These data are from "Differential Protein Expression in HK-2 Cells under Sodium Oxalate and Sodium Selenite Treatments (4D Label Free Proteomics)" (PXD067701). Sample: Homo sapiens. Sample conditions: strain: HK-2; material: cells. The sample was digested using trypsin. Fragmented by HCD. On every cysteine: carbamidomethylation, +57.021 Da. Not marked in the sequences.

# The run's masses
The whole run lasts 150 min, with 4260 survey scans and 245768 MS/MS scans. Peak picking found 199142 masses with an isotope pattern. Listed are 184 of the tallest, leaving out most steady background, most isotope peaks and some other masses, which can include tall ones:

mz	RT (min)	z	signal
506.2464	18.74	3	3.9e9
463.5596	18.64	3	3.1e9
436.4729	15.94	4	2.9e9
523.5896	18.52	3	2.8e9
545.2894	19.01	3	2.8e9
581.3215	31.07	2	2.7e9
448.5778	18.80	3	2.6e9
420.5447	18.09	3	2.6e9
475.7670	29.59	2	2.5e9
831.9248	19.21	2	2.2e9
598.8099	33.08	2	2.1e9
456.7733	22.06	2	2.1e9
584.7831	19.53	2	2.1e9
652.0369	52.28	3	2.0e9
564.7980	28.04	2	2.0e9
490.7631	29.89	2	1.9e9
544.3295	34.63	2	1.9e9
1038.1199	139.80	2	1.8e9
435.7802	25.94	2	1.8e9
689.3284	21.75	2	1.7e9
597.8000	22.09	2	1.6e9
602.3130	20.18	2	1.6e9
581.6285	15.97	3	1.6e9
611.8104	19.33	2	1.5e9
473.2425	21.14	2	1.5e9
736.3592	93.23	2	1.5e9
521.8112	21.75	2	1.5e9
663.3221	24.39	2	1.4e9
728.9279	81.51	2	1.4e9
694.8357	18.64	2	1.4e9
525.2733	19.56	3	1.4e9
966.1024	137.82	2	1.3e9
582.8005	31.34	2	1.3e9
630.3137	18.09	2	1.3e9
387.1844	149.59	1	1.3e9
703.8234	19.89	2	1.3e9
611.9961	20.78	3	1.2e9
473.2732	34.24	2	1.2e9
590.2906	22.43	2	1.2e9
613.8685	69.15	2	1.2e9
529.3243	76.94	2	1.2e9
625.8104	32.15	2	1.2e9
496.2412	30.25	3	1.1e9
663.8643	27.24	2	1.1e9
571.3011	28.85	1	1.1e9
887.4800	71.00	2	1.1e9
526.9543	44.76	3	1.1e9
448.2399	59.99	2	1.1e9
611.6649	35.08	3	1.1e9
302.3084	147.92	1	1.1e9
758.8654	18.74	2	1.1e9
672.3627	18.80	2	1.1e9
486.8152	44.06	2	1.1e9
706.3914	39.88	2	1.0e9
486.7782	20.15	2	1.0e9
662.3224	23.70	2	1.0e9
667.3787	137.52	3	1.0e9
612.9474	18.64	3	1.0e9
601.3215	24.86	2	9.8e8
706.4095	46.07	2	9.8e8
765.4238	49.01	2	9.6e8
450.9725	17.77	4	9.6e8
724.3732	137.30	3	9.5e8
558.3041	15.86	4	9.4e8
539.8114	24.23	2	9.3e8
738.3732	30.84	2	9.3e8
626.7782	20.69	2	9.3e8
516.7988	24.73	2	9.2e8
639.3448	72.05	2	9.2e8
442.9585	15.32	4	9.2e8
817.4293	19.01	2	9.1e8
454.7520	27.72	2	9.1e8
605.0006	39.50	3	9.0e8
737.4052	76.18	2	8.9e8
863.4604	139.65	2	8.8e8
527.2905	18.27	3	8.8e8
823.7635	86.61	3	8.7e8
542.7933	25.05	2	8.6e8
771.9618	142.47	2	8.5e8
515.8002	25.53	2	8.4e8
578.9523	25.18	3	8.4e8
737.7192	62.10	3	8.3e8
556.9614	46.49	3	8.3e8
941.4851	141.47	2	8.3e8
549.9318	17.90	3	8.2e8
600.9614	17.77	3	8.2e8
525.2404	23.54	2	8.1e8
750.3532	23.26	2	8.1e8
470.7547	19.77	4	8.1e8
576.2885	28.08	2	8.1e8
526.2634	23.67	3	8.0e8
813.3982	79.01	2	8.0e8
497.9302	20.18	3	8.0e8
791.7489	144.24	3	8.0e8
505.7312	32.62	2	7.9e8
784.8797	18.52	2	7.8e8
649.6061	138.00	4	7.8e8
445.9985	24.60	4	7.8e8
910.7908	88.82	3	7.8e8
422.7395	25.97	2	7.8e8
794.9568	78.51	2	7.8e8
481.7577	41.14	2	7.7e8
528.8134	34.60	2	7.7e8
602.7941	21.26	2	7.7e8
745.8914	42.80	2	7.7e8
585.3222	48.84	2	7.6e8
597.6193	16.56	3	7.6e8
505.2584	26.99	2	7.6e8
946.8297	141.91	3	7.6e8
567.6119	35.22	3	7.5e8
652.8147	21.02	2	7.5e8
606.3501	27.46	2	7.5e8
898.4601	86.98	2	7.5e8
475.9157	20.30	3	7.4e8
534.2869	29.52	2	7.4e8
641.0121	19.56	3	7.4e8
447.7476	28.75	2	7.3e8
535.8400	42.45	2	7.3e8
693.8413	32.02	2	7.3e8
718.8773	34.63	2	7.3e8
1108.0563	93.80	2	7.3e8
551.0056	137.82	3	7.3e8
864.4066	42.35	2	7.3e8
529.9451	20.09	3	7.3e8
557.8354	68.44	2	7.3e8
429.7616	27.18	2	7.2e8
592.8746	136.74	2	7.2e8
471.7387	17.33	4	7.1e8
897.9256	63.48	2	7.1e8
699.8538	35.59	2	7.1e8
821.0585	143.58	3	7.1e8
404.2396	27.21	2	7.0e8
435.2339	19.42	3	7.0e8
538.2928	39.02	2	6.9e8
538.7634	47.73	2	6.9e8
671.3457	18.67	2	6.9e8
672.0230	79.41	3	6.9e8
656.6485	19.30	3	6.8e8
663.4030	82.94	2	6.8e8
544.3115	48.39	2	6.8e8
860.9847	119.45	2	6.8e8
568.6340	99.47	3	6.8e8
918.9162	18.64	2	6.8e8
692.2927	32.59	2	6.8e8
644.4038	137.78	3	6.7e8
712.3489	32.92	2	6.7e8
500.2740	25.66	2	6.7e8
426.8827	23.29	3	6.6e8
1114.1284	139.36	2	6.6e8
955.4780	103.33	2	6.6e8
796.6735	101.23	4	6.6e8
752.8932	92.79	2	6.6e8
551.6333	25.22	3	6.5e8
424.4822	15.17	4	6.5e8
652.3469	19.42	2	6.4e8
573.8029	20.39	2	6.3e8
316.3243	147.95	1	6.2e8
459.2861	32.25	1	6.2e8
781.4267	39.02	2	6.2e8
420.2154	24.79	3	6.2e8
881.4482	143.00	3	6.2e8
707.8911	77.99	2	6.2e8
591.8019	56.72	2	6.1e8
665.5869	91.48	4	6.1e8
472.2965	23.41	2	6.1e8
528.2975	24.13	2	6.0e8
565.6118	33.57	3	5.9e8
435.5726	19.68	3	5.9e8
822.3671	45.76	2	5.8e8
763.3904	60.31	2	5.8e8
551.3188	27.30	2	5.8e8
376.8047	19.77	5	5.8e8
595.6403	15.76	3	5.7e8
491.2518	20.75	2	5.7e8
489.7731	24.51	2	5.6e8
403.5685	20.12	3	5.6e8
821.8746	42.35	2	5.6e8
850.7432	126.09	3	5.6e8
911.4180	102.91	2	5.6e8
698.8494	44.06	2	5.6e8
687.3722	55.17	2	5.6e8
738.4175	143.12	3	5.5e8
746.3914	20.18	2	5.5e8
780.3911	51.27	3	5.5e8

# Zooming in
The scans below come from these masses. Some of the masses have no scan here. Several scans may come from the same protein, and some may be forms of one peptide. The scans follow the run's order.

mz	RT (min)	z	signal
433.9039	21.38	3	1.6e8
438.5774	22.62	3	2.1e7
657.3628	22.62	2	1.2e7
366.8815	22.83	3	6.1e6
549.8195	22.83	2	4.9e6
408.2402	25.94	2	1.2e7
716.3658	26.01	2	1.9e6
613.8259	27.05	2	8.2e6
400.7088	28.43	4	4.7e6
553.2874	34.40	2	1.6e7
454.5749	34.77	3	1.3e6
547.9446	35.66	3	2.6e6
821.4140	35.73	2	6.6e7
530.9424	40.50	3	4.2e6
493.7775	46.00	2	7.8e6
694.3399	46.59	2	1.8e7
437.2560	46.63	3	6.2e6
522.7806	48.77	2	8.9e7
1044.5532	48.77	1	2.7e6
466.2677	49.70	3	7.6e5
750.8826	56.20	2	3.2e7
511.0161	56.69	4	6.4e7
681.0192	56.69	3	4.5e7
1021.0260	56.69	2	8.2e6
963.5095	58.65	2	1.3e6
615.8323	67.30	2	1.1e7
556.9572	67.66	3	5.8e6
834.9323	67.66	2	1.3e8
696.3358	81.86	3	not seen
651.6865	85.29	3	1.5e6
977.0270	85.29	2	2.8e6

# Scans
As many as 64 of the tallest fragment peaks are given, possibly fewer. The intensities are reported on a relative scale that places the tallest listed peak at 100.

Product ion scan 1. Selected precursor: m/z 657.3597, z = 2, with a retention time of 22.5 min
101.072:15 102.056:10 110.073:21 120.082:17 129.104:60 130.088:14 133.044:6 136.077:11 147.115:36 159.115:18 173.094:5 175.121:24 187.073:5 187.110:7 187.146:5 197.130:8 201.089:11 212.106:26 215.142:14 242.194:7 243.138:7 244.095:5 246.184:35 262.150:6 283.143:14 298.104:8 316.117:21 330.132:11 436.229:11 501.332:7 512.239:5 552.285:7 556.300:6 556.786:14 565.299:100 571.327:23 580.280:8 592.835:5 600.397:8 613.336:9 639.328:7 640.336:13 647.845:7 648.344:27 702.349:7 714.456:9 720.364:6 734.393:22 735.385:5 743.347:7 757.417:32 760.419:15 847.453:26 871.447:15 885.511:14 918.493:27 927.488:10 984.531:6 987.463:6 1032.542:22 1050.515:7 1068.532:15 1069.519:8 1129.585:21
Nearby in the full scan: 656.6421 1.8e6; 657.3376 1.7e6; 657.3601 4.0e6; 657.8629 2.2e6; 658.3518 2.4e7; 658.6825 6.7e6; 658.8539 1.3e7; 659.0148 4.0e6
Assignments:
147.115 y1
246.184 y2
757.417 y7
885.511 y8
592.835 y11²⁺
187.073 b2
316.117 b3
1068.532 b10
129.104 y1-H2O
130.088 y1-NH3
298.104 b3-H2O
1050.515 b10-H2O
102.056 a1
Possible peptides:
* EGELKGPELDVK 99%
Protein: Neuroblast differentiation-associated protein AHNAK (AHNAK, Q09666)

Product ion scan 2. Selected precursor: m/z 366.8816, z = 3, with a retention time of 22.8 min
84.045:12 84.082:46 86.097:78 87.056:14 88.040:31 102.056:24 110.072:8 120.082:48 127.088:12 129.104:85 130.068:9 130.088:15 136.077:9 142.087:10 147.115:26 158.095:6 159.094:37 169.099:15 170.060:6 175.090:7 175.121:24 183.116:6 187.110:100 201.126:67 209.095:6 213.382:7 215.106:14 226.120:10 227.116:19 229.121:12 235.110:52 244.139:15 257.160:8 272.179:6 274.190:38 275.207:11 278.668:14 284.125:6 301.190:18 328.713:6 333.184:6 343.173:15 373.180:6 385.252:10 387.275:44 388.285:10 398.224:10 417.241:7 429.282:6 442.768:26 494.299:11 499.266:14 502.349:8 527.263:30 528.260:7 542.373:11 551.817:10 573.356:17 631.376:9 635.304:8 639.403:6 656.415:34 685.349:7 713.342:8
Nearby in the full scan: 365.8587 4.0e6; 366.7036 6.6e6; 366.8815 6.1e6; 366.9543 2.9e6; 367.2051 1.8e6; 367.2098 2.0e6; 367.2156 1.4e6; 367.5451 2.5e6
Assignments:
147.115 y1
301.190 y3
429.282 y4
542.373 y5
656.415 y6
328.713 y6²⁺
385.252 y7²⁺
442.768 y8²⁺
215.106 b2
129.104 y1-H2O
130.088 y1-NH3
88.040 a1
187.110 a2
84.082 imm(K-NH3)
86.097 imm(L/I)
87.056 imm(N)
Possible peptides:
* DVDLNLKGPK 99%
Protein: Neuroblast differentiation-associated protein AHNAK (AHNAK, Q09666)

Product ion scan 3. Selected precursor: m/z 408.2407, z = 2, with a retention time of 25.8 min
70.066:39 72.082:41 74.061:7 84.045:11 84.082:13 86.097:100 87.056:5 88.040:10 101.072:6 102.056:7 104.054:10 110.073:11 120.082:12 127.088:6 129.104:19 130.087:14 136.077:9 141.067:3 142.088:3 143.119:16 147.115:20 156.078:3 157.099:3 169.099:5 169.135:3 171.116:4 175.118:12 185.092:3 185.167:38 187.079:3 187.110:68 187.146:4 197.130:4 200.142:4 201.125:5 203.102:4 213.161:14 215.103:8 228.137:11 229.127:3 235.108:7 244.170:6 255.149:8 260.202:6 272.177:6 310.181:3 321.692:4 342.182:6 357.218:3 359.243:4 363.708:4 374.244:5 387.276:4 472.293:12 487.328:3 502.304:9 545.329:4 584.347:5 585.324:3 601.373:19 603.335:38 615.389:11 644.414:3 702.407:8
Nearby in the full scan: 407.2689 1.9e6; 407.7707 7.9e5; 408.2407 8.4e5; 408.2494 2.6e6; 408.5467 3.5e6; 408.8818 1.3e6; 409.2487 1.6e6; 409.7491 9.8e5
Assignments:
147.115 y1
260.202 y2
374.244 y3
487.328 y4
244.170 y4²⁺
601.373 y5
215.103 b2
129.104 y1-H2O
130.087 y1-NH3
357.218 y3-NH3
584.347 y5-NH3
88.040 a1
187.110 a2
200.142 int NL-CO
228.137 int NL
342.182 int NLN
72.082 imm(V)
84.082 imm(K-NH3)
86.097 imm(L/I)
87.056 imm(N)
Possible peptides:
* DVNLNLK 98%
Protein: Neuroblast differentiation-associated protein AHNAK (AHNAK, Q09666)

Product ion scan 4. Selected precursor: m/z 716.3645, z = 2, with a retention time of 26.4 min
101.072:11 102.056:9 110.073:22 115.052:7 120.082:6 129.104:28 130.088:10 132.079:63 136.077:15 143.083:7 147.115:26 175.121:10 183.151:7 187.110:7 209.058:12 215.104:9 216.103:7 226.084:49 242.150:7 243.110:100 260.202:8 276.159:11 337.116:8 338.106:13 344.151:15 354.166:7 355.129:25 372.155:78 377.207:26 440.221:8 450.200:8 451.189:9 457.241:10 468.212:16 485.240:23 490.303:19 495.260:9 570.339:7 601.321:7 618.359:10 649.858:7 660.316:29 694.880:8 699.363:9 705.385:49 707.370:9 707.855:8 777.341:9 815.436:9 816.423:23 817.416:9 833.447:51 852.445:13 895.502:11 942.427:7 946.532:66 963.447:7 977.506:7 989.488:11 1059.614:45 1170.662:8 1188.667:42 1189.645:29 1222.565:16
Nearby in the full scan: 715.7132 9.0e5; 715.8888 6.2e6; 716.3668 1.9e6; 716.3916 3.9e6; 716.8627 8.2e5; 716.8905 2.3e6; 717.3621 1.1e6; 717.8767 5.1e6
Assignments:
147.115 y1
260.202 y2
852.445 y7
989.488 y8
495.260 y8²⁺
215.104 b2
344.151 b3
129.104 y1-H2O
130.088 y1-NH3
187.110 a2
707.370 parent-H2O²⁺
707.855 parent-NH3²⁺
102.056 imm(E)
110.073 imm(H)
Possible peptides:
* DVEVHGPDWHLK 65%
Protein: Neuroblast differentiation-associated protein AHNAK (AHNAK, Q09666), if the peptide is right

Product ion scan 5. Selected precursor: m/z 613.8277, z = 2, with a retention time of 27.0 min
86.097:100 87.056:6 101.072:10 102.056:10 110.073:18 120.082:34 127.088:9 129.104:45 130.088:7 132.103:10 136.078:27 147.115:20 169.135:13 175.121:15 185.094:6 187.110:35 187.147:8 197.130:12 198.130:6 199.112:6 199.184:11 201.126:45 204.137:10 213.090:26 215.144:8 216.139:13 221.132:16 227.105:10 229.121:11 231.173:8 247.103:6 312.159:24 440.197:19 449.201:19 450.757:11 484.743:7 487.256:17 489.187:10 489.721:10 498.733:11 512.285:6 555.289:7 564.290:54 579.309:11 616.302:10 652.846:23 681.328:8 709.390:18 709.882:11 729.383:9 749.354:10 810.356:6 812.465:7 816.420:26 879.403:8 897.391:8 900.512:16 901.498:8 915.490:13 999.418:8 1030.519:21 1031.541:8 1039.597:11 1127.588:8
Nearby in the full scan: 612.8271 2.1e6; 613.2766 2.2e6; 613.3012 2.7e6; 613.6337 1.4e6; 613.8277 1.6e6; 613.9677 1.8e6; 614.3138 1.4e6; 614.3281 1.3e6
Assignments:
147.115 y1
204.137 y2
487.256 y5
616.302 y6
729.383 y7
816.420 y8
915.490 y9
1030.519 y10
564.290 y11²⁺
197.130 b2
312.159 b3
129.104 y1-H2O
130.088 y1-NH3
187.110 y2-NH3
555.289 y11-H2O²⁺
169.135 a2
86.097 imm(L/I)
102.056 imm(E)
Possible peptides:
* VPDVSLEGPEGK 99%
Protein: Neuroblast differentiation-associated protein AHNAK (AHNAK, Q09666)

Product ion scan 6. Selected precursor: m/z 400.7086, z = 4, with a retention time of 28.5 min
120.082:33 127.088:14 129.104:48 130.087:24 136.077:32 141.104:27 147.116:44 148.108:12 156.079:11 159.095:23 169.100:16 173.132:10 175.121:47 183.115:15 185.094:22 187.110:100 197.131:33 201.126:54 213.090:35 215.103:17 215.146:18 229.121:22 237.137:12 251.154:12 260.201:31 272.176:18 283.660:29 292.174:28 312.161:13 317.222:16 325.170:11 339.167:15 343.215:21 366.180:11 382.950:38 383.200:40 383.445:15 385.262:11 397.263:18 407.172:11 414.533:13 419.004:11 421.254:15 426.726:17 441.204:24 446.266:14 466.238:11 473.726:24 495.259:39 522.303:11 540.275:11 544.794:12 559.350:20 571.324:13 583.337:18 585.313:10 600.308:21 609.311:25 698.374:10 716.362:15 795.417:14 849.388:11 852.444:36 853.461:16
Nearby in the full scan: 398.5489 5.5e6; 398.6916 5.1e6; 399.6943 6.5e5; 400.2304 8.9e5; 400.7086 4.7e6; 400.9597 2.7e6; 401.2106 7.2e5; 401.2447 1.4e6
Assignments:
147.116 y1
260.201 y2
397.263 y3
583.337 y4
292.174 y4²⁺
698.374 y5
795.417 y6
852.444 y7
426.726 y7²⁺
495.259 y8²⁺
544.794 y9²⁺
609.311 y10²⁺
716.362 y12²⁺
382.950 y13⁴⁺
169.100 b2
383.200 b4
129.104 y1-H2O
130.087 y1-NH3
283.660 y4-NH3²⁺
600.308 y10-H2O²⁺
141.104 a2
312.161 int PDV
366.180 int EVH
407.172 int HGPD
441.204 int PDVE
540.275 int PDVEV
159.095 imm(W)
Possible peptides:
* APDVEVHGPDWHLK 99%
Protein: Neuroblast differentiation-associated protein AHNAK (AHNAK, Q09666)

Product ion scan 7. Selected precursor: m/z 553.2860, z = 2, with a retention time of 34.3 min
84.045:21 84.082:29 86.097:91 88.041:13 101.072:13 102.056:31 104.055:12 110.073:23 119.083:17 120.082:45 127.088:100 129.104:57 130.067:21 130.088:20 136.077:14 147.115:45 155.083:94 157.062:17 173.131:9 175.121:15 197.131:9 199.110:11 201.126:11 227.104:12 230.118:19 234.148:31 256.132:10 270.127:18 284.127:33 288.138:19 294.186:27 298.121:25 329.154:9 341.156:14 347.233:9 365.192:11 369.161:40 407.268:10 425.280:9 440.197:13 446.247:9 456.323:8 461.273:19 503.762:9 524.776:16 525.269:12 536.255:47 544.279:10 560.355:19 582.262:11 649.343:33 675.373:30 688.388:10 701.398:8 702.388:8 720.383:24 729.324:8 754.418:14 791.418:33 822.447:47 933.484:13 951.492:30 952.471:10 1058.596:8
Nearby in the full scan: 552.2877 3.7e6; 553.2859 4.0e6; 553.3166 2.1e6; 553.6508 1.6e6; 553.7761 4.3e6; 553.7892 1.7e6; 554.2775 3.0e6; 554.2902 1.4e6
Assignments:
147.115 y1
234.148 y2
347.233 y3
461.273 y4
675.373 y6
822.447 y7
951.492 y8
524.776 y9²⁺
155.083 b2
284.127 b3
129.104 y1-H2O
130.088 y1-NH3
933.484 y8-H2O
127.088 a2
256.132 a3
544.279 parent-H2O²⁺
173.131 int LS-CO
199.110 int PE-CO
201.126 int LS
227.104 int PE
84.045 imm(E-H2O)
84.082 imm(K-NH3)
86.097 imm(L/I)
88.041 imm(D)
102.056 imm(E)
120.082 imm(F)
Possible peptides:
* GPEFDVNLSK 99%
Protein: Neuroblast differentiation-associated protein AHNAK (AHNAK, Q09666)

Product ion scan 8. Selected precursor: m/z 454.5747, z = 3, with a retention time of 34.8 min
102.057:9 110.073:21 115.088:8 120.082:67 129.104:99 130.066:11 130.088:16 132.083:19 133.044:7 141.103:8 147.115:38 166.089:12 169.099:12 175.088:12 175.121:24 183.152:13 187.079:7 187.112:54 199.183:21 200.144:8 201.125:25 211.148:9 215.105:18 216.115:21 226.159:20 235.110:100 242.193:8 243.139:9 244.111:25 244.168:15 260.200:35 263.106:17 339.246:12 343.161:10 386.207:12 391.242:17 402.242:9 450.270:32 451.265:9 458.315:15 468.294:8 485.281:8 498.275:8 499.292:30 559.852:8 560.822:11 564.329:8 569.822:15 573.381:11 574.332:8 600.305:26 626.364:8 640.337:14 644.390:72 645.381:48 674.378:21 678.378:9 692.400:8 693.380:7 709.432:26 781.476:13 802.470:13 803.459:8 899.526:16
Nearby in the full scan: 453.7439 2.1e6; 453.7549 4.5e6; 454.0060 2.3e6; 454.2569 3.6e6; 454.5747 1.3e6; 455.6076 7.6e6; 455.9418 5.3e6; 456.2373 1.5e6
Assignments:
147.115 y1
260.200 y2
674.378 y6
802.470 y7
899.526 y8
450.270 y8²⁺
129.104 y1-H2O
130.088 y1-NH3
102.057 imm(E)
Possible peptides:
* DM(ox)TVPKLEGDLK 60%
Protein: Neuroblast differentiation-associated protein AHNAK (AHNAK, Q09666), if the peptide is right

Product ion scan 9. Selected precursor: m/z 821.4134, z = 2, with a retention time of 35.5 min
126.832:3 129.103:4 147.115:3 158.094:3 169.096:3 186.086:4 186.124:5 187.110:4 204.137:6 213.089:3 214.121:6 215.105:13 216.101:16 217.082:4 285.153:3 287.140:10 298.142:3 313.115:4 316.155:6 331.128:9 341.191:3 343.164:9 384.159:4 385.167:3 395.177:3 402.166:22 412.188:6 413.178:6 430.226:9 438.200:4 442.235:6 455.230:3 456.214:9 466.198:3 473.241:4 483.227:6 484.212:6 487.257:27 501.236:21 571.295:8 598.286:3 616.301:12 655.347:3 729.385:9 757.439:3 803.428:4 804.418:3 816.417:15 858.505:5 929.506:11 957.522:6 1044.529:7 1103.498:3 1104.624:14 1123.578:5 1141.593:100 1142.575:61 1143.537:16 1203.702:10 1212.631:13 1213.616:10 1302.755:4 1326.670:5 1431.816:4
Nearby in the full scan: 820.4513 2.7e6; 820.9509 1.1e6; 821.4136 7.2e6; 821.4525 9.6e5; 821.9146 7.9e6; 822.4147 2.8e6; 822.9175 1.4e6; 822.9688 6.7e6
Assignments:
147.115 y1
204.137 y2
487.257 y5
616.301 y6
729.385 y7
816.417 y8
929.506 y9
1044.529 y10
1141.593 y11
571.295 y11²⁺
1212.631 y12
1326.670 y13
215.105 b2
316.155 b3
501.236 b5
598.286 b6
129.103 y1-H2O
186.124 y2-H2O
1123.578 y11-H2O
298.142 b3-H2O
412.188 b4-H2O
413.178 b4-NH3
483.227 b5-H2O
484.212 b5-NH3
187.110 a2
473.241 a5
213.089 int PD
216.101 int TN
287.140 int TNA
313.115 int DTN-H2O
331.128 int DTN
402.166 int DTNA
Possible peptides:
* VDTNAPDLSLEGPEGK 99%
Protein: Neuroblast differentiation-associated protein AHNAK (AHNAK, Q09666)

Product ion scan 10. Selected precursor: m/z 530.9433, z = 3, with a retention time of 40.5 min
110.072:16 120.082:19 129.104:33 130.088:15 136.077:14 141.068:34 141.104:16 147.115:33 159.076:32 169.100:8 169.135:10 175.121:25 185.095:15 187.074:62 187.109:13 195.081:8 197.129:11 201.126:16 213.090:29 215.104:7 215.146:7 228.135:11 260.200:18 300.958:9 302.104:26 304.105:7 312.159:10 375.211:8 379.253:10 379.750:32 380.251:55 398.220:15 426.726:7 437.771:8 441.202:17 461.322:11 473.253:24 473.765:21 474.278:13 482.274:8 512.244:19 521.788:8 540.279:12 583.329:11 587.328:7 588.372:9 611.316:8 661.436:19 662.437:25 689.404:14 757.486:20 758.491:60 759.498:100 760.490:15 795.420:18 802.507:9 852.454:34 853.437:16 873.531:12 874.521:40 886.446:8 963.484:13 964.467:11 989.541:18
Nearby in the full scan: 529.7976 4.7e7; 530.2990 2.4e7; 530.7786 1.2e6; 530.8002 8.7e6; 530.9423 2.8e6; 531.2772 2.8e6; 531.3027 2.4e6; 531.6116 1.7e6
Assignments:
147.115 y1
260.200 y2
583.329 y4
795.420 y6
398.220 y6²⁺
852.454 y7
426.726 y7²⁺
540.279 y9²⁺
169.100 b2
512.244 b5
611.316 b6
129.104 y1-H2O
130.088 y1-NH3
963.484 y8-NH3
141.104 a2
110.072 imm(H)
Possible peptides:
* APDVEVQGPDWHLK 99%
Protein: Neuroblast differentiation-associated protein AHNAK (AHNAK, Q09666)

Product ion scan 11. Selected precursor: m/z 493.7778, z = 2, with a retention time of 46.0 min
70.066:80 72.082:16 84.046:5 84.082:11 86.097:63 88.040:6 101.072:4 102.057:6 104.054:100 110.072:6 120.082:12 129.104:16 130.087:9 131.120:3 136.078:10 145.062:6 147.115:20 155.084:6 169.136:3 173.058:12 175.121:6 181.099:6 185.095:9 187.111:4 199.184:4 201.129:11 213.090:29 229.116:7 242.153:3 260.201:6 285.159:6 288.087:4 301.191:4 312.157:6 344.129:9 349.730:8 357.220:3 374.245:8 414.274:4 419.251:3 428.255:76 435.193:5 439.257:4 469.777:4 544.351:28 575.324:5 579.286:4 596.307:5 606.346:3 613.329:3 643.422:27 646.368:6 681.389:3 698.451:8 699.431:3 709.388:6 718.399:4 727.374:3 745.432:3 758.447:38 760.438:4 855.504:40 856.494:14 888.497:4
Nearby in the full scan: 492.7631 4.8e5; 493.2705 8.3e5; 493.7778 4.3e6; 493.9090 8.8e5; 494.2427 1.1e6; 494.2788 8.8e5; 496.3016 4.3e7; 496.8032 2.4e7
Assignments:
147.115 y1
260.201 y2
374.245 y3
544.351 y5
643.422 y6
758.447 y7
855.504 y8
428.255 y8²⁺
344.129 b3
129.104 y1-H2O
130.087 y1-NH3
357.220 y3-NH3
419.251 y8-H2O²⁺
185.095 int PD-CO
213.090 int PD
285.159 int GLN
312.157 int PDV
596.307 int PDVGLN
70.066 imm(P)
72.082 imm(V)
84.082 imm(K-NH3)
86.097 imm(L/I)
88.040 imm(D)
104.054 imm(M)
Possible peptides:
* MPDVGLNLK 99%
Protein: Neuroblast differentiation-associated protein AHNAK (AHNAK, Q09666)

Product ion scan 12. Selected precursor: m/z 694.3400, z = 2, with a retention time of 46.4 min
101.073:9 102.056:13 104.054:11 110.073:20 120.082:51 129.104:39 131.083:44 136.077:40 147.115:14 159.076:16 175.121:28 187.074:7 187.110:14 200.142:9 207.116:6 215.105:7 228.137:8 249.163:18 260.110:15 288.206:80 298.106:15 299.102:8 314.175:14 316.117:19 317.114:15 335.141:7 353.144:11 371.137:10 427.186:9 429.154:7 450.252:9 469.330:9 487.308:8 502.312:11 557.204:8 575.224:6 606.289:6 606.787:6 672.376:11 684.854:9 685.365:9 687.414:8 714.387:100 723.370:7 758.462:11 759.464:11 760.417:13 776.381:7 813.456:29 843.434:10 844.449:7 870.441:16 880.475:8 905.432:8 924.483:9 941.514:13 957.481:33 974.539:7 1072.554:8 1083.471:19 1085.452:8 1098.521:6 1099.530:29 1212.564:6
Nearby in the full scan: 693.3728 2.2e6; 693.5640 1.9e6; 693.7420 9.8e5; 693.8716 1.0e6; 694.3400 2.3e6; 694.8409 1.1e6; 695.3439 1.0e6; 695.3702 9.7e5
Assignments:
175.121 y1
288.206 y2
714.387 y6
813.456 y7
941.514 y8
1072.554 y9
187.074 b2
316.117 b3
575.224 b5
924.483 y8-NH3
298.106 b3-H2O
557.204 b5-H2O
102.056 a1
159.076 a2
427.186 int PDVD
101.073 imm(Q)
104.054 imm(M)
Possible peptides:
* EGEMQVPDVDIR 99%
Protein: Neuroblast differentiation-associated protein AHNAK (AHNAK, Q09666)

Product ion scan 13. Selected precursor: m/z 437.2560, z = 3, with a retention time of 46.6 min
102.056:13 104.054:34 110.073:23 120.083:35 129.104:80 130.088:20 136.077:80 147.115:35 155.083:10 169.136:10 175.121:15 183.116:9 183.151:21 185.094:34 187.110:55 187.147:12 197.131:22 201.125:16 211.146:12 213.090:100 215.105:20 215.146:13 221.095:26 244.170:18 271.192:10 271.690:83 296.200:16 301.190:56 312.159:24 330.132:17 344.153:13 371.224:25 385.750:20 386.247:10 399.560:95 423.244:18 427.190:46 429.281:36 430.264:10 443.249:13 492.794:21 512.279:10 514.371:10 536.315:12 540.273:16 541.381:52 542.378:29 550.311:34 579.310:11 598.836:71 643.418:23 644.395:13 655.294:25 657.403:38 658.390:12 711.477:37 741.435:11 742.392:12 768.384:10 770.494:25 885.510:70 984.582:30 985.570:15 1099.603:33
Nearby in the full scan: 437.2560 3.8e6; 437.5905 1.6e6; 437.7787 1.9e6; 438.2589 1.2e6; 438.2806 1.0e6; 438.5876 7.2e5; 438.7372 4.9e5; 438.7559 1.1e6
Assignments:
147.115 y1
244.170 y2
301.190 y3
429.281 y4
215.146 y4²⁺
542.378 y5
271.690 y5²⁺
657.403 y6
770.494 y7
385.750 y7²⁺
885.510 y8
984.582 y9
492.794 y9²⁺
1099.603 y10
550.311 y10²⁺
598.836 y11²⁺
399.560 y11³⁺
211.146 b2
540.273 b5
768.384 b7
129.104 y1-H2O
130.088 y1-NH3
183.151 a2
512.279 a5
312.159 int PDV
330.132 int DVD
427.190 int PDVD
Possible peptides:
* IPDVDLDLKGPK 50%
* LPDVDLDLKGPK 50%
Protein: Neuroblast differentiation-associated protein AHNAK (AHNAK, Q09666)

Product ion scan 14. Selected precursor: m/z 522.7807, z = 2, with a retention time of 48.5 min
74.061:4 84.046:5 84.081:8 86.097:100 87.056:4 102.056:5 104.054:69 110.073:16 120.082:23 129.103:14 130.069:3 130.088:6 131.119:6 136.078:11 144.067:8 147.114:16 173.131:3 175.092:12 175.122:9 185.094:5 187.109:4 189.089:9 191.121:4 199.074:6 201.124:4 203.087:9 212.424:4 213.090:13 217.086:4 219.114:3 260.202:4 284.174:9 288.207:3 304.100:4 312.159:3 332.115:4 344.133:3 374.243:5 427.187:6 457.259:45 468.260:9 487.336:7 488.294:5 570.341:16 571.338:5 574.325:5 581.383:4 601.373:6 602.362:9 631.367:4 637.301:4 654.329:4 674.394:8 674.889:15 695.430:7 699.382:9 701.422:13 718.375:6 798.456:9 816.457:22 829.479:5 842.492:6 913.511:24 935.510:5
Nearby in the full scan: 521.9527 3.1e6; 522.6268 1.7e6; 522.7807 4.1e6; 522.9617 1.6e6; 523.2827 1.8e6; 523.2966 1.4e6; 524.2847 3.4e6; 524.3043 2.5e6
Assignments:
147.114 y1
260.202 y2
374.243 y3
487.336 y4
602.362 y5
701.422 y6
816.457 y7
913.511 y8
457.259 y8²⁺
344.133 b3
129.103 y1-H2O
130.088 y1-NH3
798.456 y7-H2O
185.094 int PD-CO
213.090 int PD
312.159 int PDV
427.187 int PDVD
84.081 imm(K-NH3)
86.097 imm(L/I)
87.056 imm(N)
104.054 imm(M)
Possible peptides:
* MPDVDLNLK 99%
Protein: Neuroblast differentiation-associated protein AHNAK (AHNAK, Q09666)

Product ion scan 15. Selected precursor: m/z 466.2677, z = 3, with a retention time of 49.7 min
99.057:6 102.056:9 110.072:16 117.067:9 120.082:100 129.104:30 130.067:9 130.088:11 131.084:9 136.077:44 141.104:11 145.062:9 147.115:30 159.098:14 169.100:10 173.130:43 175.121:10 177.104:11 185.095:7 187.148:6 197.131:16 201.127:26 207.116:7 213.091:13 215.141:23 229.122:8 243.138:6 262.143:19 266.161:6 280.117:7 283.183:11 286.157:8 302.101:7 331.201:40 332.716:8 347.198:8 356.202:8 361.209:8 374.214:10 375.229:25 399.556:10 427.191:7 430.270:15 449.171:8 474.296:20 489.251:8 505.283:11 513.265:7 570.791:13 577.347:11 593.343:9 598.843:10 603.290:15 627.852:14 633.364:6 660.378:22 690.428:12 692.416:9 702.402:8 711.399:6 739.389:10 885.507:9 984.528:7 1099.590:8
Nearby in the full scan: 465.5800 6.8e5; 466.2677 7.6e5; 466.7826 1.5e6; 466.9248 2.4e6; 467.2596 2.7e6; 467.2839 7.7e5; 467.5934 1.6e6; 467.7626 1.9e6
Assignments:
147.115 y1
215.141 y4²⁺
885.507 y8
1099.590 y10
399.556 y11³⁺
201.127 b2
129.104 y1-H2O
130.088 y1-NH3
173.130 a2
Possible peptides:
* SIPDVDLDLKGPK 30%
* SLPDVDLDLKGPK 30%
Protein: Neuroblast differentiation-associated protein AHNAK (AHNAK, Q09666), if the peptide is right

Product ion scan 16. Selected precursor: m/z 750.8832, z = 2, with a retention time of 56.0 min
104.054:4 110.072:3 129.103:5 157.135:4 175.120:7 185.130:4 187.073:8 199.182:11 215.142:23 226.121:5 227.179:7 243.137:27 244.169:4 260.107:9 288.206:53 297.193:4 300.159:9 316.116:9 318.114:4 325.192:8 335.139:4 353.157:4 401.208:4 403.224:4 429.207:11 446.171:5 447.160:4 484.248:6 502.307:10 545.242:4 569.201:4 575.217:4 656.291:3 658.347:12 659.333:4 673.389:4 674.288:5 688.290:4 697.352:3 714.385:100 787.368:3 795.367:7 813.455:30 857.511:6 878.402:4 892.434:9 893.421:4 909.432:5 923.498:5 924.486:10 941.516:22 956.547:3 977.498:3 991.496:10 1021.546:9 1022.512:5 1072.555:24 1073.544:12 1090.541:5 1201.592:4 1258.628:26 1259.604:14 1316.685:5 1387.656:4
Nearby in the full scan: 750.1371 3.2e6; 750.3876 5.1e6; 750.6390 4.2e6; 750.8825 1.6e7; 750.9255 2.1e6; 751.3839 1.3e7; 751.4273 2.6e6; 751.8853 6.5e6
Compared with scan 12, this peptide measures about 113.09 Da heavier. The peaks in common include scan 12's y1, y2, y6, y7, y8 and y9. Moved by the same mass: that scan's b2 to 300.159 (b3 here), b3 to 429.207 (b4 here).
Assignments:
175.120 y1
288.206 y2
502.307 y4
714.385 y6
813.455 y7
941.516 y8
1072.555 y9
1201.592 y10
1258.628 y11
1387.656 y12
243.137 b2
300.159 b3
429.207 b4
688.290 b6
787.368 b7
697.352 y6-NH3
923.498 y8-H2O
924.486 y8-NH3
215.142 a2
401.208 a4
187.073 int EG
260.107 int MQ
316.116 int EGE
318.114 int GEM
325.192 int QVP
447.160 int EGEM
104.054 imm(M)
Possible peptides:
* IEGEMQVPDVDIR 99%
Protein: Neuroblast differentiation-associated protein AHNAK (AHNAK, Q09666)

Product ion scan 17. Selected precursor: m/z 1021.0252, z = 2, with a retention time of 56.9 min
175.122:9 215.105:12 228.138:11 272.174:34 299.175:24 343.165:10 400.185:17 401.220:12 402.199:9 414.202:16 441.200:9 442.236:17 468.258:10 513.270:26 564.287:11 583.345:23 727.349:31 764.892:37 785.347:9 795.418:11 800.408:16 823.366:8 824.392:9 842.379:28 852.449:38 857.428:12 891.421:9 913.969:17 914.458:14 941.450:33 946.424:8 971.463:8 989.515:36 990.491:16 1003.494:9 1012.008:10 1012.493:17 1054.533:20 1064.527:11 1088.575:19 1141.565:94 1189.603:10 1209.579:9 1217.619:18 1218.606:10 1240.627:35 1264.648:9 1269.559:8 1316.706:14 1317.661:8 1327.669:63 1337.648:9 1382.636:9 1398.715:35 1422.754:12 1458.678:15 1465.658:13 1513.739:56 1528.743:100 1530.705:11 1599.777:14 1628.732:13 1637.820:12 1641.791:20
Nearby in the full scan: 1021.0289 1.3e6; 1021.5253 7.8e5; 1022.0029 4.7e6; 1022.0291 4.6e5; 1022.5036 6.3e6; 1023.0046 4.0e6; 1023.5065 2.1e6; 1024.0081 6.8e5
Compared with scan 6, the neutral mass is about 441.23 Da heavier. Recurring here: scan 6's y4, y6 and y7.
Assignments:
583.345 y4
795.418 y6
852.449 y7
989.515 y8
1088.575 y9
1217.619 y10
1316.706 y11
1528.743 y13
764.892 y13²⁺
1599.777 y14
800.408 y14²⁺
857.428 y15²⁺
913.969 y16²⁺
971.463 y17²⁺
215.105 b2
442.236 b4
513.270 b5
1189.603 b11
1458.678 b14
891.421 b16²⁺
1012.008 parent-H2O²⁺
1012.493 parent-NH3²⁺
299.175 int INA
343.165 int DIN
414.202 int DINA
441.200 int PDVE
Possible peptides:
* VDINAPDVEVHGPDWHLK 99%
Protein: Neuroblast differentiation-associated protein AHNAK (AHNAK, Q09666)
Probable second peptide in the scan: VSNTQDASVSIVDYYEPR (2+, m/z 1022.00): y1 175.122, y2 272.174, y3 401.220, y4 564.287, y5 727.349, y6 842.379, y7 941.450, y8 1054.533, y9 1141.565, y10 1240.627, y11 1327.669, y13 1513.739, y14 1641.791

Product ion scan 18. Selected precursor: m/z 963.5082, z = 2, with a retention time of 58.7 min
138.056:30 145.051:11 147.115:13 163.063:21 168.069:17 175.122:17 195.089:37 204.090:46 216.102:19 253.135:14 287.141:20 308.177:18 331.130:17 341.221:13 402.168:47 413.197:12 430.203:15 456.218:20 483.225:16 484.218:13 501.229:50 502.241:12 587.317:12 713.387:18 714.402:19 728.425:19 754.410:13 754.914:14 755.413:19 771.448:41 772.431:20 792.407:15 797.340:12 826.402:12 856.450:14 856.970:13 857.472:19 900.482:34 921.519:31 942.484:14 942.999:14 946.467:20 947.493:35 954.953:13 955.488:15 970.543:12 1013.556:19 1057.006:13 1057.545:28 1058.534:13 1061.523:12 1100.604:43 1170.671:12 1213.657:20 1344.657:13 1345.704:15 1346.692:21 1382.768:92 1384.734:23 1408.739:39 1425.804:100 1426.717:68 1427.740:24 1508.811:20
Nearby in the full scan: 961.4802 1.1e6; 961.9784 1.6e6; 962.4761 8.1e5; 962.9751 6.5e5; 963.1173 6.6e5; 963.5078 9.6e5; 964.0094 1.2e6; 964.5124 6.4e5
Assignments:
147.115 y1
714.402 y6
771.448 y7
900.482 y8
1013.556 y9
1100.604 y10
1213.657 y11
713.387 y13²⁺
856.450 y16²⁺
501.229 b5
826.402 b8
754.410 y7-NH3
1408.739 y13-NH3
483.225 b5-H2O
Possible peptides:
* VDTNAPDLSLEGPEGK(carb)LK 50%
* VDTNAPDLSLEGPEGKLK(carb) 30%
Protein: Neuroblast differentiation-associated protein AHNAK (AHNAK, Q09666), if the peptide is right

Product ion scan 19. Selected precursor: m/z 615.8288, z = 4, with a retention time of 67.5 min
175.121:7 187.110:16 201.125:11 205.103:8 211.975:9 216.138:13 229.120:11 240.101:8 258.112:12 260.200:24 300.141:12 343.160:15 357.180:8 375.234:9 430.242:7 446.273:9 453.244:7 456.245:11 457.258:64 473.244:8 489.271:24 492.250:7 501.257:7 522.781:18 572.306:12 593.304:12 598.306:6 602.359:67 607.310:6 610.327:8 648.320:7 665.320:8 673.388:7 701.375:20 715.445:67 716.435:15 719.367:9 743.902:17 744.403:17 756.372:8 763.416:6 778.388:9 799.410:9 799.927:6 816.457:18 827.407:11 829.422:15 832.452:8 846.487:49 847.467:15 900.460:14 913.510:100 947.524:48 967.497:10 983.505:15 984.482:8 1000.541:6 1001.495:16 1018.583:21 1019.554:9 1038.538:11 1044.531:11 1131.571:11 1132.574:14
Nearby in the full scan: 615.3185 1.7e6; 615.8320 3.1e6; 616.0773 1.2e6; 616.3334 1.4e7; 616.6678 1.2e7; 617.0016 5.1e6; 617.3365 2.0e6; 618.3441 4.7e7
Assignments:
260.200 y2
602.359 y5
816.457 y7
913.510 y8
457.258 y8²⁺
522.781 y9²⁺
Possible peptides:
* MPEM(ox)HFKAPKISMPDVDLNLK at M+3 40%
* M(ox)PEMHFKAPKISMPDVDLNLK at M+3 35%
Protein: Neuroblast differentiation-associated protein AHNAK (AHNAK, Q09666), if the peptide is right

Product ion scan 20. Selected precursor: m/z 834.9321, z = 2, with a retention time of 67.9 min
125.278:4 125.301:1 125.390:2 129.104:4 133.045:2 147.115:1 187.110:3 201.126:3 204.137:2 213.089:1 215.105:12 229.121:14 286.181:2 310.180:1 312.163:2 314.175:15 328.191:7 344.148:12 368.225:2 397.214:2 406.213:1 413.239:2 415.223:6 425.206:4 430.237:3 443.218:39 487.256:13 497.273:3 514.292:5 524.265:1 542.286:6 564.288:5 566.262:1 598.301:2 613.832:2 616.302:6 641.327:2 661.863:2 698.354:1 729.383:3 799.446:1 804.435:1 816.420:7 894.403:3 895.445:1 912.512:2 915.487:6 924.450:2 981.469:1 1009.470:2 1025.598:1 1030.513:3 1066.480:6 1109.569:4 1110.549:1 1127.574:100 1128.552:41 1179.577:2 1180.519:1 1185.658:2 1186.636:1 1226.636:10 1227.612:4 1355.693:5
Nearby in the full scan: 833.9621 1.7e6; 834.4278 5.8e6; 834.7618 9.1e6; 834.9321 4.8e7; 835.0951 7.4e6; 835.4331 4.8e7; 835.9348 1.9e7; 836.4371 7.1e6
Compared with scan 5, this peptide measures about 442.21 Da heavier. Recurring here: that scan's y2, y5, y6, y7, y8, y9, y10 and y11²⁺.
Assignments:
147.115 y1
204.137 y2
430.237 y4
487.256 y5
616.302 y6
729.383 y7
816.420 y8
915.487 y9
1030.513 y10
1127.574 y11
564.288 y11²⁺
1226.636 y12
613.832 y12²⁺
1355.693 y13
215.105 b2
314.175 b3
443.218 b4
542.286 b5
129.104 y1-H2O
1109.569 y11-H2O
1110.549 y11-NH3
425.206 b4-H2O
187.110 a2
286.181 a3
415.223 a4
514.292 a5
201.126 int SL
213.089 int PD
229.121 int VE
310.180 int VEV-H2O
328.191 int VEV
344.148 int DVE
397.214 int LEGP
Possible peptides:
* VDVEVPDVSLEGPEGK 99%
Protein: Neuroblast differentiation-associated protein AHNAK (AHNAK, Q09666)

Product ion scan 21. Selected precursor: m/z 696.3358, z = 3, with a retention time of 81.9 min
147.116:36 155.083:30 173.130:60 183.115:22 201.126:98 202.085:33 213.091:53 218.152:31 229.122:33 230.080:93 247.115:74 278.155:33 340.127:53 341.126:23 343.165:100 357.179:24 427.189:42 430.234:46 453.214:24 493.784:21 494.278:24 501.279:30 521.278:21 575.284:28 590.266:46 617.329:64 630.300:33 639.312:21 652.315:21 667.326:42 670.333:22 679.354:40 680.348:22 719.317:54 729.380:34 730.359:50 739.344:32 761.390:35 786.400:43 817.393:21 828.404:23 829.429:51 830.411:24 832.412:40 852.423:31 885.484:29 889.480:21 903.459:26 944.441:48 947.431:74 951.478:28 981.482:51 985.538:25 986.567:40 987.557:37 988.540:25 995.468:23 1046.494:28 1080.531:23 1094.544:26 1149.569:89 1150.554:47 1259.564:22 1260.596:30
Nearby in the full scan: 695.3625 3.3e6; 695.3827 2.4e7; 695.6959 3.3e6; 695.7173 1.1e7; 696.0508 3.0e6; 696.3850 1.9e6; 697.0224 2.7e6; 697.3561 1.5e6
Assignments:
147.116 y1
218.152 y2
430.234 y4
590.266 y5
719.317 y6
947.431 y8
1046.494 y9
155.083 b2
201.126 y2-NH3
Possible peptides:
* GPFVEAEVPDVDLECPDAK 90%
Protein: Neuroblast differentiation-associated protein AHNAK (AHNAK, Q09666)

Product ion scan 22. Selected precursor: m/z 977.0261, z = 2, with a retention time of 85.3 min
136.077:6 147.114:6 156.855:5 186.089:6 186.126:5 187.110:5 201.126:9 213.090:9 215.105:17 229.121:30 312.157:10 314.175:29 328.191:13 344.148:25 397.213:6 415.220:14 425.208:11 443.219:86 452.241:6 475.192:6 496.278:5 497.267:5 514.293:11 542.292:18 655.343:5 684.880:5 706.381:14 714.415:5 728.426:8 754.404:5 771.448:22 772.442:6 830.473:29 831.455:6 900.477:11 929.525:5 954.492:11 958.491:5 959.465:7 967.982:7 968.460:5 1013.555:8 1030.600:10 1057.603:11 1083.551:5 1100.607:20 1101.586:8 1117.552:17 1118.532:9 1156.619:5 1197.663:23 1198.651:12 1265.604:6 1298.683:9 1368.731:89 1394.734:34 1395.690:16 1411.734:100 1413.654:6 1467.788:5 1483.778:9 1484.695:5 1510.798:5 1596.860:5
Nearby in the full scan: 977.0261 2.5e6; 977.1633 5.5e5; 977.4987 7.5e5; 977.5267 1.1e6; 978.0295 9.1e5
Against scan 20, this peptide measures about 284.19 Da heavier. Shared peaks include that scan's b2, b3, b4, b5 and y1. Moved by the same mass: that scan's y4 to 714.415 (y6 here), y5 to 771.448 (y7 here), y6 to 900.477 (y8 here), y7 to 1013.555 (y9 here), y8 to 1100.607 (y10 here).
Assignments:
147.114 y1
714.415 y6
771.448 y7
900.477 y8
1013.555 y9
1100.607 y10
1411.734 y13
706.381 y13²⁺
1510.798 y14
215.105 b2
314.175 b3
443.219 b4
542.292 b5
754.404 y7-NH3
1083.551 y10-NH3
1394.734 y13-NH3
425.208 b4-H2O
187.110 a2
415.220 a4
514.293 a5
201.126 int SL
213.090 int PD
229.121 int VE
312.157 int VPD
328.191 int VEV
344.148 int DVE
397.213 int LEGP
Possible peptides:
* VDVEVPDVSLEGPEGK(carb)LK 85%
Protein: Neuroblast differentiation-associated protein AHNAK (AHNAK, Q09666)

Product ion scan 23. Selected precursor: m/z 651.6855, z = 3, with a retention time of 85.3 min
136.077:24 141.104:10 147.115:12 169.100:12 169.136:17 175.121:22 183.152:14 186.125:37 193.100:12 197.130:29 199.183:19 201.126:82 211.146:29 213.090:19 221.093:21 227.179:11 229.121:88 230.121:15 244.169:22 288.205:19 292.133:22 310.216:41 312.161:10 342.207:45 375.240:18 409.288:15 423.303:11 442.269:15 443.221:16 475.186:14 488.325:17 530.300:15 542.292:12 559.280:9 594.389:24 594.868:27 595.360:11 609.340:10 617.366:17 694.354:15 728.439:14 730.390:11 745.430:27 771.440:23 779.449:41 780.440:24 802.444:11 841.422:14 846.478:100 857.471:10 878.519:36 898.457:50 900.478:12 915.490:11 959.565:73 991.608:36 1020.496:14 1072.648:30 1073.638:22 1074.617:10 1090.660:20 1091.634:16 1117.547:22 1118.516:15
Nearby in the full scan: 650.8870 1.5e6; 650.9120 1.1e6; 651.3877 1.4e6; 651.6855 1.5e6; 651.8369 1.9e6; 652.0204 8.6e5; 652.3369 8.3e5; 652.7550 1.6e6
Assignments:
147.115 y1
488.325 y4
617.366 y5
771.440 y7
900.478 y8
443.221 b4
542.292 b5
Possible peptides:
* VDVEVPDVSLEGPEGK(carb)LK 20%
* VDVEVPDVSLEGPEGKLK(carb) 15%
Protein: Neuroblast differentiation-associated protein AHNAK (AHNAK, Q09666), if the peptide is right

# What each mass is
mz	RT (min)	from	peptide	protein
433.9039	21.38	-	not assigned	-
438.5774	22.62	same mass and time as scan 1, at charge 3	EGELKGPELDVK	AHNAK
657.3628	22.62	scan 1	EGELKGPELDVK	AHNAK
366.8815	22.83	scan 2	DVDLNLKGPK	AHNAK
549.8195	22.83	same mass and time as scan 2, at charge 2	DVDLNLKGPK	AHNAK
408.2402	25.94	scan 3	DVNLNLK	AHNAK
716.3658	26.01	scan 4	DVEVHGPDWHLK (uncertain)	AHNAK, if the peptide is right
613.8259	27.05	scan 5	VPDVSLEGPEGK	AHNAK
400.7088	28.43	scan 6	APDVEVHGPDWHLK	AHNAK
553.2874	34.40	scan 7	GPEFDVNLSK	AHNAK
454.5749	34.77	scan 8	DM(ox)TVPKLEGDLK (uncertain)	AHNAK, if the peptide is right
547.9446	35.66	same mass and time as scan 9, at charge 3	VDTNAPDLSLEGPEGK	AHNAK
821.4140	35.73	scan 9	VDTNAPDLSLEGPEGK	AHNAK
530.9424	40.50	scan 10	APDVEVQGPDWHLK	AHNAK
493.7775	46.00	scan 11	MPDVGLNLK	AHNAK
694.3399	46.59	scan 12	EGEMQVPDVDIR	AHNAK
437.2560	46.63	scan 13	IPDVDLDLKGPK (I or L uncertain)	AHNAK
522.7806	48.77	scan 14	MPDVDLNLK	AHNAK
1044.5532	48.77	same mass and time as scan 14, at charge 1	MPDVDLNLK	AHNAK
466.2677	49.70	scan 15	SIPDVDLDLKGPK (only a guess)	AHNAK, if the peptide is right
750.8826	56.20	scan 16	IEGEMQVPDVDIR	AHNAK
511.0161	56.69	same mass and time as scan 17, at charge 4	VDINAPDVEVHGPDWHLK	AHNAK
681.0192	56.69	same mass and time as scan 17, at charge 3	VDINAPDVEVHGPDWHLK	AHNAK
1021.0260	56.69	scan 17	VDINAPDVEVHGPDWHLK	AHNAK
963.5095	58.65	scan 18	VDTNAPDLSLEGPEGK(carb)LK (only a guess)	AHNAK, if the peptide is right
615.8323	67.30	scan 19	MPEM(ox)HFKAPKISMPDVDLNLK at M+3 (only a guess)	AHNAK, if the peptide is right
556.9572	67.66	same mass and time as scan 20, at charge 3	VDVEVPDVSLEGPEGK	AHNAK
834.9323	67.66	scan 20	VDVEVPDVSLEGPEGK	AHNAK
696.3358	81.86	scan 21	GPFVEAEVPDVDLECPDAK	AHNAK
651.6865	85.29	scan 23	VDVEVPDVSLEGPEGK(carb)LK (only a guess)	AHNAK, if the peptide is right
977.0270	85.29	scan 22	VDVEVPDVSLEGPEGK(carb)LK	AHNAK

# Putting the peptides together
- Scans 1, 2, 3, 5, 6, 7, 9, 10, 11, 12, 13, 14, 16, 17, 20, 21 and 22: 17 peptides of Neuroblast differentiation-associated protein AHNAK (AHNAK, Q09666). These scans cover residues 1015-1024, 1034-1049, 1069-1080, 1092-1104, 1240-1253, 1290-1307, 1325-1336, 1492-1509, 1581-1589, 1819-1837, 2188-2194 and 2338-2349 of its 5890 residues. Scans 4, 8, 15, 18, 19 and 23 may belong here too.